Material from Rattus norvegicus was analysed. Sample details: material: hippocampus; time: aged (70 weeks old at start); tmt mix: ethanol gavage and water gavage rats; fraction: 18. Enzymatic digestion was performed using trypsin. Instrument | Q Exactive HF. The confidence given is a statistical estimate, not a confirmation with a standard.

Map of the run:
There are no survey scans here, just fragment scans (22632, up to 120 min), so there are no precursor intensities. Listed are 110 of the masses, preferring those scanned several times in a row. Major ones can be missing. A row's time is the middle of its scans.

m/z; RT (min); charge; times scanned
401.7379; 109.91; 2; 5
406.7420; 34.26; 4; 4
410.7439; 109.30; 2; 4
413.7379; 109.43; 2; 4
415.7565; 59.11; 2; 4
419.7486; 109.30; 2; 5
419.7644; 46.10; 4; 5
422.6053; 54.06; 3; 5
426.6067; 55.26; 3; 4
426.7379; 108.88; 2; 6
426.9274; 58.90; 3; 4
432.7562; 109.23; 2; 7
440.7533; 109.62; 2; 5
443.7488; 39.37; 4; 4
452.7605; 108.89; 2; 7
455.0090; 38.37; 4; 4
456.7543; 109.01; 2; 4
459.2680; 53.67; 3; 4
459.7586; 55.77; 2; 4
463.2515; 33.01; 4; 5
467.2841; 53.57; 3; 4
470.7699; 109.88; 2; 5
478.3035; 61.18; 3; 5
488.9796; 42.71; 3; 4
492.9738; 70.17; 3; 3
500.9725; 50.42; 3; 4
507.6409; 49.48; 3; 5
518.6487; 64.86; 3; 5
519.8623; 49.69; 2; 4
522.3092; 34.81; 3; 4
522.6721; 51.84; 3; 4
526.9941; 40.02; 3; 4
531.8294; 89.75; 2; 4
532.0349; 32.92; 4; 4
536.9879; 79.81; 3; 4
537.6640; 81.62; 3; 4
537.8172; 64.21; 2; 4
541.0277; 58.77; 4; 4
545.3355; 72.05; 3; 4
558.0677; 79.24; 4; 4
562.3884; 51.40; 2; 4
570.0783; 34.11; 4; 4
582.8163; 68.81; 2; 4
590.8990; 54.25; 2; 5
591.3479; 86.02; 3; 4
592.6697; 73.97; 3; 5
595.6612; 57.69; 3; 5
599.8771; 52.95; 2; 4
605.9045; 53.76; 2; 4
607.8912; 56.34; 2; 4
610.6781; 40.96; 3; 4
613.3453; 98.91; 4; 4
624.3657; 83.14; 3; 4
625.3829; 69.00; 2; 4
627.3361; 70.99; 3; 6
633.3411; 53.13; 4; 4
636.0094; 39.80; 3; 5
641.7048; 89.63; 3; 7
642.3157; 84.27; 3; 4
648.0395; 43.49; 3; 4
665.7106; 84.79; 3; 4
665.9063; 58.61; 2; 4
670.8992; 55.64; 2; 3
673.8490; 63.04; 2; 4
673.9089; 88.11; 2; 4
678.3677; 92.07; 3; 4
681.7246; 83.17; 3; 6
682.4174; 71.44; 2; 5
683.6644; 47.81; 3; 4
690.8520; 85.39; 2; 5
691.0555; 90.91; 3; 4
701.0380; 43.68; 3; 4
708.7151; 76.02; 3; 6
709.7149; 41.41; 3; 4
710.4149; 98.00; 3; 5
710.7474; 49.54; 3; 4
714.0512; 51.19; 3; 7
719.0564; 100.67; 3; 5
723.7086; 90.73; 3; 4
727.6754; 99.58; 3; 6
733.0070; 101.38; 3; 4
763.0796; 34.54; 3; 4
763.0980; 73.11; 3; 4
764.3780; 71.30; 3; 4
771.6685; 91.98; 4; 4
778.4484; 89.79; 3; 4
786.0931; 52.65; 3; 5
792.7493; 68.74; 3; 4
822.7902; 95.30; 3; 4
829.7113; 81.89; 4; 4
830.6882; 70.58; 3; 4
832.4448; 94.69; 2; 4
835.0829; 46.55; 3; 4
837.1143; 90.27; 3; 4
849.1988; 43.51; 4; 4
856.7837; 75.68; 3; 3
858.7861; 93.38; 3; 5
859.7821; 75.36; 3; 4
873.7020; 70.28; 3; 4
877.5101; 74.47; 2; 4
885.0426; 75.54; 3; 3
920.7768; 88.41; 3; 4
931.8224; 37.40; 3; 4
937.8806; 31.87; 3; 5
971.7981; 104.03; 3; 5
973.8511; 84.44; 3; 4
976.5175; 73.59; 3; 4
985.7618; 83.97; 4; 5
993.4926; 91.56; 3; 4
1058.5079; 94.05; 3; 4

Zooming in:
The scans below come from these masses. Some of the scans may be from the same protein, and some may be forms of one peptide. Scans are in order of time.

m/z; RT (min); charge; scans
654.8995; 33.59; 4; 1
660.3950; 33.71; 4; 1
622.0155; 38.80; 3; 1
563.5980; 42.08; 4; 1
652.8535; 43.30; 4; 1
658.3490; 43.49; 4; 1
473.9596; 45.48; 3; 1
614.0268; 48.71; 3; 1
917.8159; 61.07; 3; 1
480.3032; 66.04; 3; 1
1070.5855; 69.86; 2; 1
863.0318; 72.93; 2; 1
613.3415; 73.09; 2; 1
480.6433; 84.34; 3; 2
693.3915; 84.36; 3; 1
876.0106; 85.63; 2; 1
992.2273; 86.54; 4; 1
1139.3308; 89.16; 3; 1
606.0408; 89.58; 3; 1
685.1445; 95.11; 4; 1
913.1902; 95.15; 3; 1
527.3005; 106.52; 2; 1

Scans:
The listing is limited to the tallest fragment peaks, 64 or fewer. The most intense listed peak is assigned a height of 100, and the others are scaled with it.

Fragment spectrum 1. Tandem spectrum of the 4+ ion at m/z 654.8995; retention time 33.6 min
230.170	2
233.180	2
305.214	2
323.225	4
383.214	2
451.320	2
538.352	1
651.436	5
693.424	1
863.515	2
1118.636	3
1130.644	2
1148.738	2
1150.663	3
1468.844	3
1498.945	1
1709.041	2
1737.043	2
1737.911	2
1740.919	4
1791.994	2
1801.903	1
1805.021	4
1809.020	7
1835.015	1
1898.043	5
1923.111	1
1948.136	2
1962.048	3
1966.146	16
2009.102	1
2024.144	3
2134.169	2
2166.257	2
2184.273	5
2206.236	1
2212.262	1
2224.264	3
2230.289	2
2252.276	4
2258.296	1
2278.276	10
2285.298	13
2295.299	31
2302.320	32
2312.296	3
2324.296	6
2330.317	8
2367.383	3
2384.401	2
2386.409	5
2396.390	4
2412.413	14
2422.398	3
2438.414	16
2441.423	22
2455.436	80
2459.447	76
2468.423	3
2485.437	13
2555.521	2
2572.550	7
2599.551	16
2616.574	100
Suggested sequence: [+304.2071]-K[+304.2071]GPTRPPRPGTPDLSK[+304.2071]
Confidence in the match: very likely, 90%
Source protein: WD repeat-containing protein 7 (Wdr7, Q9ERH3)
Peak identities:
cleaved tag: 305.214
y1: 451.320
y2: 538.352
y3: 651.436
y5: 863.515
y8: 1118.636
b5: 1148.738
y11: 1468.844
b8: 1498.945
b11-NH3: 1737.043
y14-H2O: 1805.021
b13-H2O: 1948.136
b13: 1966.146
b15: 2166.257
precursor: 2616.574

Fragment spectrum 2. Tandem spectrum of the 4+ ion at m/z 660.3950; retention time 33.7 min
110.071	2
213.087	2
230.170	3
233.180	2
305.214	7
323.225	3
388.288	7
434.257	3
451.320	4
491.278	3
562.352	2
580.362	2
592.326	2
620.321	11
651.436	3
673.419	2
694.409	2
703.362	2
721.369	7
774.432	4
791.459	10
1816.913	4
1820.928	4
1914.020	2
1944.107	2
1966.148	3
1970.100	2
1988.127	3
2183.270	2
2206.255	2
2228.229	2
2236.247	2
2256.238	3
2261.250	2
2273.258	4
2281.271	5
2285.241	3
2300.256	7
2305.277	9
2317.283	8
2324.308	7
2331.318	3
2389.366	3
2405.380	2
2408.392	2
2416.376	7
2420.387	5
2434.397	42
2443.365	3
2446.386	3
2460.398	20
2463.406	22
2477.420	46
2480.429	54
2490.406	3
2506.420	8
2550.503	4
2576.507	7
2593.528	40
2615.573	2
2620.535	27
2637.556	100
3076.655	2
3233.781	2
Suggested sequence: unassigned

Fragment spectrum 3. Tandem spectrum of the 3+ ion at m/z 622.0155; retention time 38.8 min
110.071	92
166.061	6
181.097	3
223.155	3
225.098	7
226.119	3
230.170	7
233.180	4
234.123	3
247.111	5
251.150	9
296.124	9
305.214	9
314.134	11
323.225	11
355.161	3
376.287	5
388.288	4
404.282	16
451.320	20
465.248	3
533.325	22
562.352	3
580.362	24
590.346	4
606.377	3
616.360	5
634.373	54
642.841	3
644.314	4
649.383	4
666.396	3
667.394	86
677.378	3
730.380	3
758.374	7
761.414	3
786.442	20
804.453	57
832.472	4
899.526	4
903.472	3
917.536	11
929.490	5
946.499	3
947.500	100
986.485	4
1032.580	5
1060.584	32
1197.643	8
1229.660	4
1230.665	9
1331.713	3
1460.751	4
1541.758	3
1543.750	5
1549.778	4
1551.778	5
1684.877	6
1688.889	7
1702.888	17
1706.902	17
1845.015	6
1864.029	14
Suggested sequence: [+304.2071]-VETPTDIHSEK[+304.2071]
Confidence in the match: near certain, 99%
Source protein: Ankyrin 2 (Ank2, A0A0G2KAS9)
Peak identities:
imm. H: 110.071
IH-CO internal: 223.155
HS internal: 225.098
IH internal: 251.150
PTD-H2O internal: 296.124
cleaved tag: 305.214
PTD internal: 314.134
a1: 376.287
b1: 404.282
y1: 451.320
b2: 533.325
y2-H2O: 562.352
y2: 580.362
a3: 606.377
b3-H2O: 616.360
b3: 634.373
b9++: 642.841
y3-H2O: 649.383
y3: 667.394
y4-H2O: 786.442
y4: 804.453
b5: 832.472
y5-H2O: 899.526
y5: 917.536
b6-H2O: 929.490
b6: 947.500
b7: 1060.584
b8: 1197.643
y8: 1230.665
y9: 1331.713
y10: 1460.751
precursor: 1864.029

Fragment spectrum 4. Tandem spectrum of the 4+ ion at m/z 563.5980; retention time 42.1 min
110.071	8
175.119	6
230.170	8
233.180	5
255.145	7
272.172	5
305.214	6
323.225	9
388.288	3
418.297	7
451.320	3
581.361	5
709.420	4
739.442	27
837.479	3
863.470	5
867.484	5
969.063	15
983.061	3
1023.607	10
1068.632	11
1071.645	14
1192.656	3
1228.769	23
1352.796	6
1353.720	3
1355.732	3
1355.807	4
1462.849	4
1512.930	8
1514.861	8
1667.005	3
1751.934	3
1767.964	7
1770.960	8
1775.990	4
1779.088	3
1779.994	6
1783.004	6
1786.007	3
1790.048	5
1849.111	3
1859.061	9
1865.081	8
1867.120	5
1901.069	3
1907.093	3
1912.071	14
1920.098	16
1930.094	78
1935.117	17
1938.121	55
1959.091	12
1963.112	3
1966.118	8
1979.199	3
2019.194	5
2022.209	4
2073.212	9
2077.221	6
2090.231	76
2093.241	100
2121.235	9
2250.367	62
Suggested sequence: [+304.2071]-K[+304.2071]GNDGK[+304.2071]PGLSLPR
Confidence in the match: very likely, 90%
Source protein: Cortactin-binding protein 2 (Cttnbp2, Q2IBD4)
Peak identities:
y1: 175.119
y2-NH3: 255.145
y2: 272.172
cleaved tag: 305.214
y7: 739.442
b4: 1023.607
y9: 1228.769
b6: 1512.930
y12: 1514.861
b8: 1667.005
b10-H2O: 1849.111
b10: 1867.120

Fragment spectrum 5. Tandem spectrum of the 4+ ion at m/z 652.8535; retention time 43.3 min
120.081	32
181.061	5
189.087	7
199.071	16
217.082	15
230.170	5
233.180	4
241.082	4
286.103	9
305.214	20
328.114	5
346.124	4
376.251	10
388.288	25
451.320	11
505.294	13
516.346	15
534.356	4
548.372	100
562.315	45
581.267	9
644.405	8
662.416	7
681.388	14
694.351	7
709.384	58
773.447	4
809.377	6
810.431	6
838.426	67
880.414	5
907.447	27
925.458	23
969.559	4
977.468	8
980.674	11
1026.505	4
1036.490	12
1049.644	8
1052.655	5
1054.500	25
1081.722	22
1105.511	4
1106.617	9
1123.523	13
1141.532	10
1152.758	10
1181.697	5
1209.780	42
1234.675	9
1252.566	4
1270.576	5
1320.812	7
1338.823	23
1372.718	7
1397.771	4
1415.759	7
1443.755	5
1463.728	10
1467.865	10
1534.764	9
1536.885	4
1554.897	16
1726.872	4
Suggested sequence: [+304.2071]-AEGFESESEEGATK[+304.2071]PK[+304.2071]
Confidence in the match: near certain, 99%
Source protein: Ankyrin 2 (Ank2, A0A0G2KAS9)
Peak identities:
imm. F: 120.081
ES-CO internal: 189.087
ES-H2O internal: 199.071
ES internal: 217.082
cleaved tag: 305.214
ESE-H2O internal: 328.114
ESE internal: 346.124
b1: 376.251
y1: 451.320
b2: 505.294
TK[+304.2071]-H2O internal: 516.346
TK[+304.2071] internal: 534.356
y2: 548.372
b3: 562.315
GATK[+304.2071] internal: 662.416
a4: 681.388
b4: 709.384
a5: 810.431
b5: 838.426
b6-H2O: 907.447
b6: 925.458
y3: 980.674
a7: 1026.505
b7-H2O: 1036.490
b7: 1054.500
y4: 1081.722
b8-H2O: 1123.523
b8: 1141.532
y5: 1152.758
y6: 1209.780
b9-H2O: 1252.566
b9: 1270.576
y7-H2O: 1320.812
y7: 1338.823
y8: 1467.865
y9-H2O: 1536.885
y9: 1554.897

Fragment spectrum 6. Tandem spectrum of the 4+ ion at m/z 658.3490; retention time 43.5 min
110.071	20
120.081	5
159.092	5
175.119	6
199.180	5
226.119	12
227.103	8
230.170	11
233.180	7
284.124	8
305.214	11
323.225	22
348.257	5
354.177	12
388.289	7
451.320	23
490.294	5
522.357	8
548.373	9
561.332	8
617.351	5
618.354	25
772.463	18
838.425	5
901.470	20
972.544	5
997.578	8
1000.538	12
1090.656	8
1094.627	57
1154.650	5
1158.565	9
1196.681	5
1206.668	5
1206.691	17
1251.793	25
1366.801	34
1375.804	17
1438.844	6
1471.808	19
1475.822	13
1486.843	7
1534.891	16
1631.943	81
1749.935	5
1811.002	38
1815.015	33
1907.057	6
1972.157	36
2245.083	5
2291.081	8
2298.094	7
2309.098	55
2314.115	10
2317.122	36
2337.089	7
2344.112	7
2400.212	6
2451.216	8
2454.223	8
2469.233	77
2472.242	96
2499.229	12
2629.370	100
Suggested sequence: [+304.2071]-AEGFESESEEGATK[+304.2071]PK[+304.2071] with a sodium ion in place of a proton (+21.982 Da) (unlocalised)
Confidence in the match: toss-up, 40%
Source protein: Ankyrin 2 (Ank2, A0A0G2KAS9), if the peptide is right
Peak identities:
imm. F: 120.081
cleaved tag: 305.214
a1: 348.257
y1: 451.320
y2: 548.373
b5: 838.425

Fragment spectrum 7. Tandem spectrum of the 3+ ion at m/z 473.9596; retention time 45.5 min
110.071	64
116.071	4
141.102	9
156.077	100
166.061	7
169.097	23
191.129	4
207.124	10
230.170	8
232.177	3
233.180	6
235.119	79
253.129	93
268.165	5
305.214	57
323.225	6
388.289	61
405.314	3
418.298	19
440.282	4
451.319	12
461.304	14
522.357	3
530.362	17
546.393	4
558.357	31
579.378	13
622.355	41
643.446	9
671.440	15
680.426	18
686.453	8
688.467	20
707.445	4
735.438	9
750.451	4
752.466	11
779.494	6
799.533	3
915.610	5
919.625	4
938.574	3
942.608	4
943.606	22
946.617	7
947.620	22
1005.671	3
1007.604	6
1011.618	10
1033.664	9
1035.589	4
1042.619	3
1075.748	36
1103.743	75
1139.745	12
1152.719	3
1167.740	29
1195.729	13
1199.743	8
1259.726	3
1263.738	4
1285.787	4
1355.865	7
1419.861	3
Suggested sequence: [+304.2071]-LGM[+15.9949]LK[+304.2071]PH
Confidence in the match: near certain, 98%
Source protein: WD repeat-containing protein 7 (Wdr7, Q9ERH3)
Peak identities:
imm. H: 110.071
y1: 156.077
y2-H2O: 235.119
y2: 253.129
cleaved tag: 305.214
b1: 418.298
b3-CH4SO: 558.357
b3: 622.355
LK[+304.2071]P internal: 643.446
b4-CH4SO: 671.440
a4: 707.445
b4: 735.438
GM[+15.9949]LK[+304.2071] internal: 750.451
y6-CH4SO: 938.574
b5-CH4SO: 1103.743
a5: 1139.745
b5: 1167.740
precursor: 1419.861

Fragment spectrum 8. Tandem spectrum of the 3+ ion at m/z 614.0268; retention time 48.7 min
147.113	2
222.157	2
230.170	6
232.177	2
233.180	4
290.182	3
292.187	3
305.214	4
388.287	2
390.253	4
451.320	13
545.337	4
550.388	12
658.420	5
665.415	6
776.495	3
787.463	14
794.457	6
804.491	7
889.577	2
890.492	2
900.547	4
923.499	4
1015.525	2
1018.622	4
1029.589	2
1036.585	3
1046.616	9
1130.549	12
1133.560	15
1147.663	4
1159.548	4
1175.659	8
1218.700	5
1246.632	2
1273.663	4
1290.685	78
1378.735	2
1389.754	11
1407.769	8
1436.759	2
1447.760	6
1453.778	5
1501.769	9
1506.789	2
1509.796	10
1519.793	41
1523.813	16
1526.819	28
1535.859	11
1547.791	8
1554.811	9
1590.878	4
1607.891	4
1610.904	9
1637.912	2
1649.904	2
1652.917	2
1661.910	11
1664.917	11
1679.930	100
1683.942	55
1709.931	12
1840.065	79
Suggested sequence: [+304.2071]-TRLELEEDVK[+304.2071]
Confidence in the match: near certain, 99%
Source protein: Integral membrane protein 2C (Itm2c, Q5PQL7)
Peak identities:
cleaved tag: 305.214
y1: 451.320
b2-NH3: 545.337
y2: 550.388
b3-NH3: 658.420
y3: 665.415
a4: 776.495
b4-NH3: 787.463
y4: 794.457
b4: 804.491
b5-NH3: 900.547
y5: 923.499
a6: 1018.622
b6-NH3: 1029.589
y6: 1036.585
b6: 1046.616
a7: 1147.663
b7: 1175.659
b8-NH3: 1273.663
b8: 1290.685
b9: 1389.754
precursor: 1840.065

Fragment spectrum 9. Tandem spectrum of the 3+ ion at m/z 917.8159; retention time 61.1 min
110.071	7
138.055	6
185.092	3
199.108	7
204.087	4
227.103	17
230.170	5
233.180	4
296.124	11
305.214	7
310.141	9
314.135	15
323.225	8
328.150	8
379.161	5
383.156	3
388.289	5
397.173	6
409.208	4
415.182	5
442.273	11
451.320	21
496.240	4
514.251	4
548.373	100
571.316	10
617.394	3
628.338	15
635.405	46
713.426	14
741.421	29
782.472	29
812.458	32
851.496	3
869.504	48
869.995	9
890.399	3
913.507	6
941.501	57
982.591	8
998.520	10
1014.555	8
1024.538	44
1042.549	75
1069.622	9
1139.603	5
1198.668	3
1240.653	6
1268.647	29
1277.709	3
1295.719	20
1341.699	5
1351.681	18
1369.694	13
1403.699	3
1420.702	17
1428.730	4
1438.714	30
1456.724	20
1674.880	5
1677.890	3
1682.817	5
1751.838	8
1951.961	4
Suggested sequence: [+304.2071]-HEGLAETPETSPESLSFSPK[+304.2071]
Confidence in the match: near certain, 99%
Source protein: Ankyrin 2 (Ank2, A0A0G2KAS9)
Peak identities:
imm. H: 110.071
SP internal: 185.092
TP internal: 199.108
PE internal: 227.103
SPE-H2O internal: 296.124
cleaved tag: 305.214
ETP-H2O internal: 310.141
SPE internal: 314.135
ETP internal: 328.150
PETS internal: 415.182
b1: 442.273
y1: 451.320
PESLS internal: 514.251
y2: 548.373
b2: 571.316
y3-H2O: 617.394
b3: 628.338
y3: 635.405
a4: 713.426
b4: 741.421
y4: 782.472
b5: 812.458
y5-H2O: 851.496
y5: 869.504
a6: 913.507
b6: 941.501
y6: 982.591
a7: 1014.555
b7-H2O: 1024.538
b7: 1042.549
y7: 1069.622
b8: 1139.603
y8: 1198.668
a9: 1240.653
b9: 1268.647
y9-H2O: 1277.709
y9: 1295.719
a10: 1341.699
b10-H2O: 1351.681
b10: 1369.694
a11: 1428.730
b11-H2O: 1438.714
b11: 1456.724
b13: 1682.817
b14-H2O: 1751.838
b16-H2O: 1951.961

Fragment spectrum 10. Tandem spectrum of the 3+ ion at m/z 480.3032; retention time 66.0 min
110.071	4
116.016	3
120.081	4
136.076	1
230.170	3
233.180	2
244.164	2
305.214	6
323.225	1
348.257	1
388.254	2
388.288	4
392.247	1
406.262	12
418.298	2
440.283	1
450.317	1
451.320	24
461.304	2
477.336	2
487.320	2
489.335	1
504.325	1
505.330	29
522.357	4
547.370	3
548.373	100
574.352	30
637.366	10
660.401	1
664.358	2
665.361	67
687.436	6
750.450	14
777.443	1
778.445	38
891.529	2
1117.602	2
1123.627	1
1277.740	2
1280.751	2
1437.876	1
Suggested sequence: [+304.2071]-TVC[+57.0215]LIPK[+304.2071]
Confidence in the match: near certain, 99%
Source protein: Glycine cleavage system P protein (Gldc, A0A8I6AWV3)
Peak identities:
cleaved tag: 305.214
b1: 406.262
y1: 451.320
a2: 477.336
b2-H2O: 487.320
b2: 505.330
y2: 548.373
a3: 637.366
b3: 665.361
a4: 750.450
b4: 778.445
b5: 891.529

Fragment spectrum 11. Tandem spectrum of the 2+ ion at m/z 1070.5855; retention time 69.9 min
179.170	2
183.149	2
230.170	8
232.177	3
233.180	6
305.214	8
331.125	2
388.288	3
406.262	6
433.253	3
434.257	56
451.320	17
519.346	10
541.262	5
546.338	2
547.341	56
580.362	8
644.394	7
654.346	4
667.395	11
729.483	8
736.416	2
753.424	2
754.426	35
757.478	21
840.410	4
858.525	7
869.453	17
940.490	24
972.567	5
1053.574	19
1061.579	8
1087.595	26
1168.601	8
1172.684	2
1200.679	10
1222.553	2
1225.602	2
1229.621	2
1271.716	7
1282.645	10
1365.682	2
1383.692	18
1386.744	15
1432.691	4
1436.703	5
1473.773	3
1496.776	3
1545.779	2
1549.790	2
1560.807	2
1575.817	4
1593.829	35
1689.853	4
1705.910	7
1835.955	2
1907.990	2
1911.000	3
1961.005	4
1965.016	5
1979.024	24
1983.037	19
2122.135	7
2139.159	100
Suggested sequence: [+304.2071]-ELPITNDIADSSEK[+304.2071]
Confidence in the match: near certain, 99%
Source protein: Ankyrin 2 (Ank2, A0A0G2KAS9)
Peak identities:
cleaved tag: 305.214
TND internal: 331.125
a1: 406.262
b1: 434.257
y1: 451.320
a2: 519.346
PITND internal: 541.262
b2: 547.341
y2: 580.362
b3: 644.394
PITNDI internal: 654.346
y3: 667.395
a4: 729.483
y4-H2O: 736.416
y4: 754.426
b4: 757.478
b5: 858.525
y5: 869.453
y6: 940.490
b6: 972.567
y7: 1053.574
precursor-H2O++: 1061.579
b7: 1087.595
y8: 1168.601
a8: 1172.684
b8: 1200.679
b9: 1271.716
y9: 1282.645
y10-H2O: 1365.682
y10: 1383.692
b10: 1386.744
b11: 1473.773
y11: 1496.776
b12: 1560.807
y12-H2O: 1575.817
y12: 1593.829
b13: 1689.853

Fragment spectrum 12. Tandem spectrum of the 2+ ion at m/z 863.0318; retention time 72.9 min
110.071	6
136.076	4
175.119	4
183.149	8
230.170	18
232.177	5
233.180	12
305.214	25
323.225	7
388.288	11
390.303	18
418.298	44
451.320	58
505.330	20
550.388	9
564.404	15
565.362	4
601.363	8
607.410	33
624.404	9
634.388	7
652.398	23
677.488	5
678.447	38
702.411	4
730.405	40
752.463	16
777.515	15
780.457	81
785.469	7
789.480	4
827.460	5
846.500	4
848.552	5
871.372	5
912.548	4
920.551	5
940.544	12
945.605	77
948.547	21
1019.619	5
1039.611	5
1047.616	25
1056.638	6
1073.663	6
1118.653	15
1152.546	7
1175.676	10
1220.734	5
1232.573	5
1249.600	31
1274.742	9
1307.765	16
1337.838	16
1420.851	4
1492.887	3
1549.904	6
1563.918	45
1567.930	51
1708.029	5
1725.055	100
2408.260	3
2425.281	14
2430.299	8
Suggested sequence: [+304.2071]-ISFQPAVAGVK[+304.2071]
Confidence in the match: near certain, 99%
Source protein: Integral membrane protein 2C (Itm2c, Q5PQL7)
Peak identities:
cleaved tag: 305.214
a1: 390.303
b1: 418.298
y1: 451.320
b2: 505.330
y2: 550.388
y3: 607.410
a3: 624.404
b3-H2O: 634.388
b3: 652.398
y4: 678.447
a4: 752.463
y5: 777.515
b4: 780.457
y6: 848.552
a6: 920.551
y7: 945.605
b6: 948.547
a7: 1019.619
b7: 1047.616
y8-NH3: 1056.638
y8: 1073.663
b8: 1118.653
b9: 1175.676
y9: 1220.734
b10: 1274.742
y10: 1307.765
precursor: 1725.055

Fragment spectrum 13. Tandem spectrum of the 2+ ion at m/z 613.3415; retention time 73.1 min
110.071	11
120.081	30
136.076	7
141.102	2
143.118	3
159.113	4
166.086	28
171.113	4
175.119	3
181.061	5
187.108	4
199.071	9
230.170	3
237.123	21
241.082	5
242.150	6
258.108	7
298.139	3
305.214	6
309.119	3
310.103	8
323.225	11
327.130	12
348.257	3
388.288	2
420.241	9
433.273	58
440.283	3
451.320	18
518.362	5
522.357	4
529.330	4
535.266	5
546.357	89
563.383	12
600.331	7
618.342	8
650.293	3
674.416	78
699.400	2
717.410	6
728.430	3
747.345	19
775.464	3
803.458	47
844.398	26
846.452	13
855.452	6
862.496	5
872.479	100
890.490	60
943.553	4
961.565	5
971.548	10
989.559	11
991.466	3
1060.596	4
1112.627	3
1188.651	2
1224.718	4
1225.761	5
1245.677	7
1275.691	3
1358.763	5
Suggested sequence: [+304.2071]-QIQESVAF
Confidence in the match: near certain, 99%
Source protein: Ankyrin 2 (Ank2, A0A0G2KAS9)
Peak identities:
imm. F: 120.081
VA-CO internal: 143.118
SV-CO internal: 159.113
y1: 166.086
VA internal: 171.113
SV internal: 187.108
y2: 237.123
IQ internal: 242.150
QE internal: 258.108
cleaved tag: 305.214
b1: 433.273
a2: 518.362
b2-NH3: 529.330
b2: 546.357
b3: 674.416
a4: 775.464
b4: 803.458
a5: 862.496
b5-H2O: 872.479
b5: 890.490
a6: 961.565
b6-H2O: 971.548
b6: 989.559
b7: 1060.596

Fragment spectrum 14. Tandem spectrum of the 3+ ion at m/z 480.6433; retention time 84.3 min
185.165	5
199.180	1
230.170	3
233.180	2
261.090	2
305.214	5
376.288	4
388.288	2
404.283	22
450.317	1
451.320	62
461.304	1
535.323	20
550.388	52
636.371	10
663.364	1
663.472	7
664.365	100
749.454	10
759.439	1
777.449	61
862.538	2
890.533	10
Suggested sequence: [+304.2071]-VMELLVK[+304.2071]
Confidence in the match: near certain, 99%
Source protein: Ankyrin 2 (Ank2, A0A0G2KAS9)
Peak identities:
ME internal: 261.090
cleaved tag: 305.214
a1: 376.288
b1: 404.283
y1: 451.320
b2: 535.323
y2: 550.388
a3: 636.371
y3: 663.472
b3: 664.365
a4: 749.454
b4-H2O: 759.439
b4: 777.449
a5: 862.538
b5: 890.533

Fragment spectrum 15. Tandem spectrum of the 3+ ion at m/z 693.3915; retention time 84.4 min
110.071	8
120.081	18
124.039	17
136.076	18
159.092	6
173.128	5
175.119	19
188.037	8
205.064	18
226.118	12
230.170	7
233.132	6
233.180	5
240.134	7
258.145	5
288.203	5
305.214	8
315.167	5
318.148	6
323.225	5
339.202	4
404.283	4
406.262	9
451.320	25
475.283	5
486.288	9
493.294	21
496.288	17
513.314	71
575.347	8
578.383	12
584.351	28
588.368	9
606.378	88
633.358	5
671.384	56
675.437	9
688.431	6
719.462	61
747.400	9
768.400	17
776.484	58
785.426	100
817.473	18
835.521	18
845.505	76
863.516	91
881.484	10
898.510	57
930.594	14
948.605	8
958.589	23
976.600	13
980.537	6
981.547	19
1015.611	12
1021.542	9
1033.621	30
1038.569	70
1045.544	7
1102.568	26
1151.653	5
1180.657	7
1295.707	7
Suggested sequence: [+304.2071]-TSLLGSIGM[+15.9949]LNSAPQLR
Confidence in the match: near certain, 99%
Source protein: WD repeat-containing protein 7 (Wdr7, Q9ERH3)
Peak identities:
y1: 175.119
GM[+15.9949] internal: 205.064
PQ internal: 226.118
LGS-H2O internal: 240.134
LGS internal: 258.145
y2: 288.203
cleaved tag: 305.214
LNS internal: 315.167
IGM[+15.9949] internal: 318.148
PQL internal: 339.202
b1: 406.262
b2-H2O: 475.283
b2: 493.294
y4-NH3: 496.288
y4: 513.314
a3: 578.383
y5: 584.351
b3-H2O: 588.368
b3: 606.378
y6: 671.384
b4: 719.462
y7-NH3: 768.400
b5: 776.484
y7: 785.426
a6: 835.521
b6-H2O: 845.505
b6: 863.516
y8-NH3: 881.484
y8: 898.510
a7: 948.605
b7-H2O: 958.589
b7: 976.600
y9-CH4SO: 981.547
b8-H2O: 1015.611
b8: 1033.621
y10-CH4SO: 1038.569
y9: 1045.544
y10: 1102.568
y11-CH4SO: 1151.653
b9: 1180.657
y13-CH4SO: 1295.707

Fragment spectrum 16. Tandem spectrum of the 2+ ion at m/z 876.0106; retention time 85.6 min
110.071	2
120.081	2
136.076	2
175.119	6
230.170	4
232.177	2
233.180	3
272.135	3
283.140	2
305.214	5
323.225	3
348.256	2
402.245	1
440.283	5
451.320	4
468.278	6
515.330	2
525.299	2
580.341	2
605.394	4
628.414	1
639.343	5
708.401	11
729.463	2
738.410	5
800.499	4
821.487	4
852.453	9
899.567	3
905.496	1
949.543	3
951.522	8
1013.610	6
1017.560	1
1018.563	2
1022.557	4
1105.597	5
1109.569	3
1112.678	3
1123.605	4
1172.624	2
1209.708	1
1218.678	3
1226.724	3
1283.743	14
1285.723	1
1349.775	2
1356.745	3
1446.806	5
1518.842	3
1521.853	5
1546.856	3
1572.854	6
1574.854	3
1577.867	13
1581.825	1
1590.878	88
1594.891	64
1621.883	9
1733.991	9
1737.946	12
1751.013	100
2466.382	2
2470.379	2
Suggested sequence: [+304.2071]-YGNVNVATLLLNR
Confidence in the match: near certain, 99%
Source protein: Ankyrin 2 (Ank2, A0A0G2KAS9)
Peak identities:
imm. Y: 136.076
y1: 175.119
y2-NH3: 272.135
cleaved tag: 305.214
y3: 402.245
a1: 440.283
b1: 468.278
y4: 515.330
b2: 525.299
y5: 628.414
b3: 639.343
y6: 729.463
b4: 738.410
y7: 800.499
b5: 852.453
y8: 899.567
b6: 951.522
y9: 1013.610
b7: 1022.557
b8-H2O: 1105.597
y10: 1112.678
b8: 1123.605
b9-H2O: 1218.678
y11: 1226.724
y12: 1283.743
b10: 1349.775
precursor: 1751.013

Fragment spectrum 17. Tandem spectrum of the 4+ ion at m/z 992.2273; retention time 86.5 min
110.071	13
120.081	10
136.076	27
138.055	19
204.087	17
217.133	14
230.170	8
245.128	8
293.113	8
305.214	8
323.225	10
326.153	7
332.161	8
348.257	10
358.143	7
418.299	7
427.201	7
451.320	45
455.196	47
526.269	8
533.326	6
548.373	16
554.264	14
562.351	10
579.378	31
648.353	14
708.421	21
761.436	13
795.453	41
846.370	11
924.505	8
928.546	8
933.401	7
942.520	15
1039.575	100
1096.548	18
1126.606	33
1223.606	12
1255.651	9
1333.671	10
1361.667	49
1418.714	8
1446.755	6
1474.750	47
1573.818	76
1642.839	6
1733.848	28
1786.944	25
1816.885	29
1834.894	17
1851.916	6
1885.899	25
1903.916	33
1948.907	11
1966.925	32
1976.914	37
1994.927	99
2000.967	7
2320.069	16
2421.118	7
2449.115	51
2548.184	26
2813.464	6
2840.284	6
Suggested sequence: [+304.2071]-IDDIYGDQHLVC[+57.0215]TC[+57.0215]PPMEVYESPFSEQK[+304.2071]
Confidence in the match: near certain, 99%
Source protein: Glycine cleavage system P protein (Gldc, A0A8I6AWV3)
Peak identities:
imm. H: 110.071
imm. F: 120.081
imm. Y: 136.076
PF-CO internal: 217.133
PF internal: 245.128
YE internal: 293.113
cleaved tag: 305.214
PPM internal: 326.153
SPF internal: 332.161
PME internal: 358.143
b1: 418.299
y1: 451.320
PPME internal: 455.196
b2: 533.326
PPMEV internal: 554.264
y2-NH3: 562.351
y2: 579.378
b3: 648.353
y3: 708.421
b4: 761.436
y4: 795.453
b5: 924.505
y5: 942.520
y6: 1039.575
b7: 1096.548
y7: 1126.606
y8: 1255.651
a9: 1333.671
b9: 1361.667
y9: 1418.714
a10: 1446.755
b10: 1474.750
b11: 1573.818
b12: 1733.848
b13-H2O: 1816.885
b13: 1834.894
a14: 1966.925
b14-H2O: 1976.914
b14: 1994.927
b17: 2320.069
a18: 2421.118
b18: 2449.115
b19: 2548.184
b21: 2840.284

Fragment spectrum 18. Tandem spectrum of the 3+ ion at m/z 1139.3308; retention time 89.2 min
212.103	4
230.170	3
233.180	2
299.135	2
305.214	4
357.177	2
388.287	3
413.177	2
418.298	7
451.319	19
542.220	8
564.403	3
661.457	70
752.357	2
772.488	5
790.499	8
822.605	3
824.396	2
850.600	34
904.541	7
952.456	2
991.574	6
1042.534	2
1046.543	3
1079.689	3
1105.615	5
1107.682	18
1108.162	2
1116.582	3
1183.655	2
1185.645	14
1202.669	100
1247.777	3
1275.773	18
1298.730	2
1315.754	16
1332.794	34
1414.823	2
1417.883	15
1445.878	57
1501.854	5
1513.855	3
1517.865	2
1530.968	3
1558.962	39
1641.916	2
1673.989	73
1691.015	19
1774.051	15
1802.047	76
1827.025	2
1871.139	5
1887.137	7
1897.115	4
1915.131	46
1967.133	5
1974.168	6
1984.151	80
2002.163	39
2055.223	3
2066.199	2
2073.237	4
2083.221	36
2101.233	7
Suggested sequence: [+304.2071]-LK[+304.2071]PC[+57.0215]PAGIIDQLSVIPNSNEPLK[+304.2071]
Confidence in the match: near certain, 99%
Source protein: WD repeat-containing protein 7 (Wdr7, Q9ERH3)
Peak identities:
PN internal: 212.103
PNS internal: 299.135
cleaved tag: 305.214
IDQ internal: 357.177
PNSN internal: 413.177
b1: 418.298
y1: 451.319
PNSNE internal: 542.220
y2: 564.403
y3: 661.457
y4-H2O: 772.488
y4: 790.499
a2: 822.605
b2: 850.600
y5: 904.541
y6: 991.574
a4: 1079.689
y7: 1105.615
b4: 1107.682
y8-NH3: 1185.645
y8: 1202.669
a6: 1247.777
b6: 1275.773
y9-NH3: 1298.730
y9: 1315.754
b7: 1332.794
y10: 1414.823
a8: 1417.883
b8: 1445.878
y11: 1501.854
a9: 1530.968
b9: 1558.962
b10: 1673.989
a11: 1774.051
b11: 1802.047
a12: 1887.137
b12-H2O: 1897.115
b12: 1915.131
a13: 1974.168
b13-H2O: 1984.151
b13: 2002.163
a14: 2073.237
b14-H2O: 2083.221
b14: 2101.233

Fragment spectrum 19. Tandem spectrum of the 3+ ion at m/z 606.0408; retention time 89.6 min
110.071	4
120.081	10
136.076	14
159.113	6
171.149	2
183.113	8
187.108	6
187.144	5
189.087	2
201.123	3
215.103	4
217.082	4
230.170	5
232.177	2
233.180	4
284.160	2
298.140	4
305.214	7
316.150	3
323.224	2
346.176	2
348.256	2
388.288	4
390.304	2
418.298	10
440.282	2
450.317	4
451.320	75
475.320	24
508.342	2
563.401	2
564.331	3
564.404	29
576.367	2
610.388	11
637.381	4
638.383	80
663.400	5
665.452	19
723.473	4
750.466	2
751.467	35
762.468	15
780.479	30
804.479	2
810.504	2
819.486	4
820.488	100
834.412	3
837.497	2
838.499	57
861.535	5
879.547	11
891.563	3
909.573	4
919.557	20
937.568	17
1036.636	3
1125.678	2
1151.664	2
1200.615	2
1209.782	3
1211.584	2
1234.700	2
Suggested sequence: [+304.2071]-LGYISVVDTLK[+304.2071]
Confidence in the match: near certain, 99%
Source protein: Ankyrin 2 (Ank2, A0A0G2KAS9)
Peak identities:
imm. Y: 136.076
SV-CO internal: 159.113
IS-H2O internal: 183.113
SV internal: 187.108
DT-CO internal: 189.087
IS internal: 201.123
VD internal: 215.103
DT internal: 217.082
VDT-H2O internal: 298.140
cleaved tag: 305.214
VDT internal: 316.150
a1: 390.304
b1: 418.298
y1: 451.320
b2: 475.320
y2: 564.404
a3: 610.388
b3: 638.383
y3: 665.452
a4: 723.473
b4: 751.467
y4-H2O: 762.468
y4: 780.479
a5: 810.504
b5-H2O: 820.488
b5: 838.499
y5-H2O: 861.535
y5: 879.547
a6: 909.573
b6-H2O: 919.557
b6: 937.568
b7: 1036.636
b8: 1151.664
b9-H2O: 1234.700

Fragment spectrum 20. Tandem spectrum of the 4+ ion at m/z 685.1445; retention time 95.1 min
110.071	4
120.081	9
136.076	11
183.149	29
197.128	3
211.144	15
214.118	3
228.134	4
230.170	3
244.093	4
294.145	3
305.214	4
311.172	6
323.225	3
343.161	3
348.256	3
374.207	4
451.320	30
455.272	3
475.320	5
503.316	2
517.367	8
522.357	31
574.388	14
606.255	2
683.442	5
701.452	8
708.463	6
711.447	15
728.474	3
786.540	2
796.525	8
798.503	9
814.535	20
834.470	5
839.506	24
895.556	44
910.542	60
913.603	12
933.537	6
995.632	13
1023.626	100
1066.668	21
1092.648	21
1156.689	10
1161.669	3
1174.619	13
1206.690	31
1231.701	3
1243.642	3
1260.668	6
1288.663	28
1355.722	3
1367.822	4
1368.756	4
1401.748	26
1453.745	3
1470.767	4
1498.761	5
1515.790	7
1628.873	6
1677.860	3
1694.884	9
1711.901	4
Suggested sequence: [+304.2071]-GLVHQAIC[+47.9847]NLNITLPIYAK[+304.2071]
Confidence in the match: very likely, 90%
Source protein: Ankyrin 2 (Ank2, A0A0G2KAS9)
Peak identities:
imm. H: 110.071
imm. Y: 136.076
LP-CO internal: 183.149
LP internal: 211.144
NL internal: 228.134
cleaved tag: 305.214
PIY internal: 374.207
y1: 451.320
b2: 475.320
b7-H2O++: 503.316
y2: 522.357
b3: 574.388
b4: 711.447
y4: 798.503
b5: 839.506
y5: 895.556
b6: 910.542
a7: 995.632
b7: 1023.626
b8: 1174.619
a9: 1260.668
b9: 1288.663
b10: 1401.748
b11-NH3: 1498.761
b11: 1515.790
b12: 1628.873
b13-H2O: 1711.901

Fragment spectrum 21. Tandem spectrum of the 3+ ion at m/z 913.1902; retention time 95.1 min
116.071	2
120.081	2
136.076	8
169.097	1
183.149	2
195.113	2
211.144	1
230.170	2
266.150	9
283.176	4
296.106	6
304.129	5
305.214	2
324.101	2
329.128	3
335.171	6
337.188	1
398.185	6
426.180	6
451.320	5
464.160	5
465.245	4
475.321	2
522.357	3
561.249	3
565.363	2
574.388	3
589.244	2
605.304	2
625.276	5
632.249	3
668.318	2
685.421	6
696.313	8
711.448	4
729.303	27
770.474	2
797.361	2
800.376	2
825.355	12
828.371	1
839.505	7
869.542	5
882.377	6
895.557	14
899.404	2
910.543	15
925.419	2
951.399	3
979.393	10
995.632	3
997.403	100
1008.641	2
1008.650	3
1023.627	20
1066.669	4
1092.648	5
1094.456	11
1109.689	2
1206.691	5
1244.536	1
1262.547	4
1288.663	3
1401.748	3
Same neutral mass as scan 20, at another charge and at about the same time. The peaks in common include that scan's b5, b6, b7, b9, b10, y1, y2 and y5.
Suggested sequence: [+304.2071]-GLVHQAIC[+47.9847]NLNITLPIYAK[+304.2071]
Confidence in the match: very likely, 85%
Source protein: Ankyrin 2 (Ank2, A0A0G2KAS9)
Peak identities:
imm. Y: 136.076
cleaved tag: 305.214
y1: 451.320
b2: 475.321
y2: 522.357
b3: 574.388
y3: 685.421
b4: 711.448
b5: 839.505
y5: 895.557
b6: 910.543
a7: 995.632
y6: 1008.641
b7: 1023.627
y7: 1109.689
b9: 1288.663
b10: 1401.748

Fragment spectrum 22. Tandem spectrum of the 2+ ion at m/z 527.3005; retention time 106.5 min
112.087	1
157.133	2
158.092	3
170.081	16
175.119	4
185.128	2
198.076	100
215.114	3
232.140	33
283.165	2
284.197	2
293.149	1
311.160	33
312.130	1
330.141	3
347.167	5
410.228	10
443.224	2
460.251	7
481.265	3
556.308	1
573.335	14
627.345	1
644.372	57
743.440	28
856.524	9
Suggested sequence: none found

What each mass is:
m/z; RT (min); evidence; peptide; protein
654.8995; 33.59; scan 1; [+304.2071]-K[+304.2071]GPTRPPRPGTPDLSK[+304.2071]; Wdr7
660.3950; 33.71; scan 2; unlabelled; -
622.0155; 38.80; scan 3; [+304.2071]-VETPTDIHSEK[+304.2071]; Ank2
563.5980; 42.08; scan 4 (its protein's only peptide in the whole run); [+304.2071]-K[+304.2071]GNDGK[+304.2071]PGLSLPR; Cttnbp2 (rests on one peptide)
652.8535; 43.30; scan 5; [+304.2071]-AEGFESESEEGATK[+304.2071]PK[+304.2071]; Ank2
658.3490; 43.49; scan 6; [+304.2071]-AEGFESESEEGATK[+304.2071]PK[+304.2071] + a sodium ion in place of a proton (+21.982 Da) (site open) (only a guess); Ank2, if the peptide is right
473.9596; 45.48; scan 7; [+304.2071]-LGM[+15.9949]LK[+304.2071]PH; Wdr7
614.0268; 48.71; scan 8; [+304.2071]-TRLELEEDVK[+304.2071]; Itm2c
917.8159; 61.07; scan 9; [+304.2071]-HEGLAETPETSPESLSFSPK[+304.2071]; Ank2
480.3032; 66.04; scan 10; [+304.2071]-TVC[+57.0215]LIPK[+304.2071]; Gldc
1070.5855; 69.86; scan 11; [+304.2071]-ELPITNDIADSSEK[+304.2071]; Ank2
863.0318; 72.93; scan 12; [+304.2071]-ISFQPAVAGVK[+304.2071]; Itm2c
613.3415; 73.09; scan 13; [+304.2071]-QIQESVAF; Ank2
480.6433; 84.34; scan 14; [+304.2071]-VMELLVK[+304.2071]; Ank2
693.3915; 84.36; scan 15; [+304.2071]-TSLLGSIGM[+15.9949]LNSAPQLR; Wdr7
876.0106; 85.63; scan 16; [+304.2071]-YGNVNVATLLLNR; Ank2
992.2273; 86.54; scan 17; [+304.2071]-IDDIYGDQHLVC[+57.0215]TC[+57.0215]PPMEVYESPFSEQK[+304.2071]; Gldc
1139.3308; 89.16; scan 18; [+304.2071]-LK[+304.2071]PC[+57.0215]PAGIIDQLSVIPNSNEPLK[+304.2071]; Wdr7
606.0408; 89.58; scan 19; [+304.2071]-LGYISVVDTLK[+304.2071]; Ank2
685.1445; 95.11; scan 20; [+304.2071]-GLVHQAIC[+47.9847]NLNITLPIYAK[+304.2071]; Ank2
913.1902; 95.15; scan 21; [+304.2071]-GLVHQAIC[+47.9847]NLNITLPIYAK[+304.2071]; Ank2
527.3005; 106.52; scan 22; unlabelled; -

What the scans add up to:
- Scans 1, 7, 15 and 18: 4 peptides of WD repeat-containing protein 7 (Wdr7, Q9ERH3). These scans cover residues 386-408, 824-830, 916-931 and 1424-1440 of its 1488 residues.
- Scans 3, 5, 9, 11, 13, 14, 16, 19, 20 and 21: 9 peptides of Ankyrin 2 (Ank2, A0A0G2KAS9). These scans cover residues 258-270, 428-434, 819-829, 1321-1328, 1454-1472, 2250-2269, 2284-2308 and 3428-3443 of its 4013 residues. Scan 6 may belong here too.
- Scans 8 and 12: 2 peptides of Integral membrane protein 2C (Itm2c, Q5PQL7). These scans cover residues 4-14 and 112-121 of its 269 residues.
- Scans 10 and 17: 2 peptides of Glycine cleavage system P protein (Gldc, A0A8I6AWV3). These scans cover residues 634-640 and 981-1008 of its 1012 residues.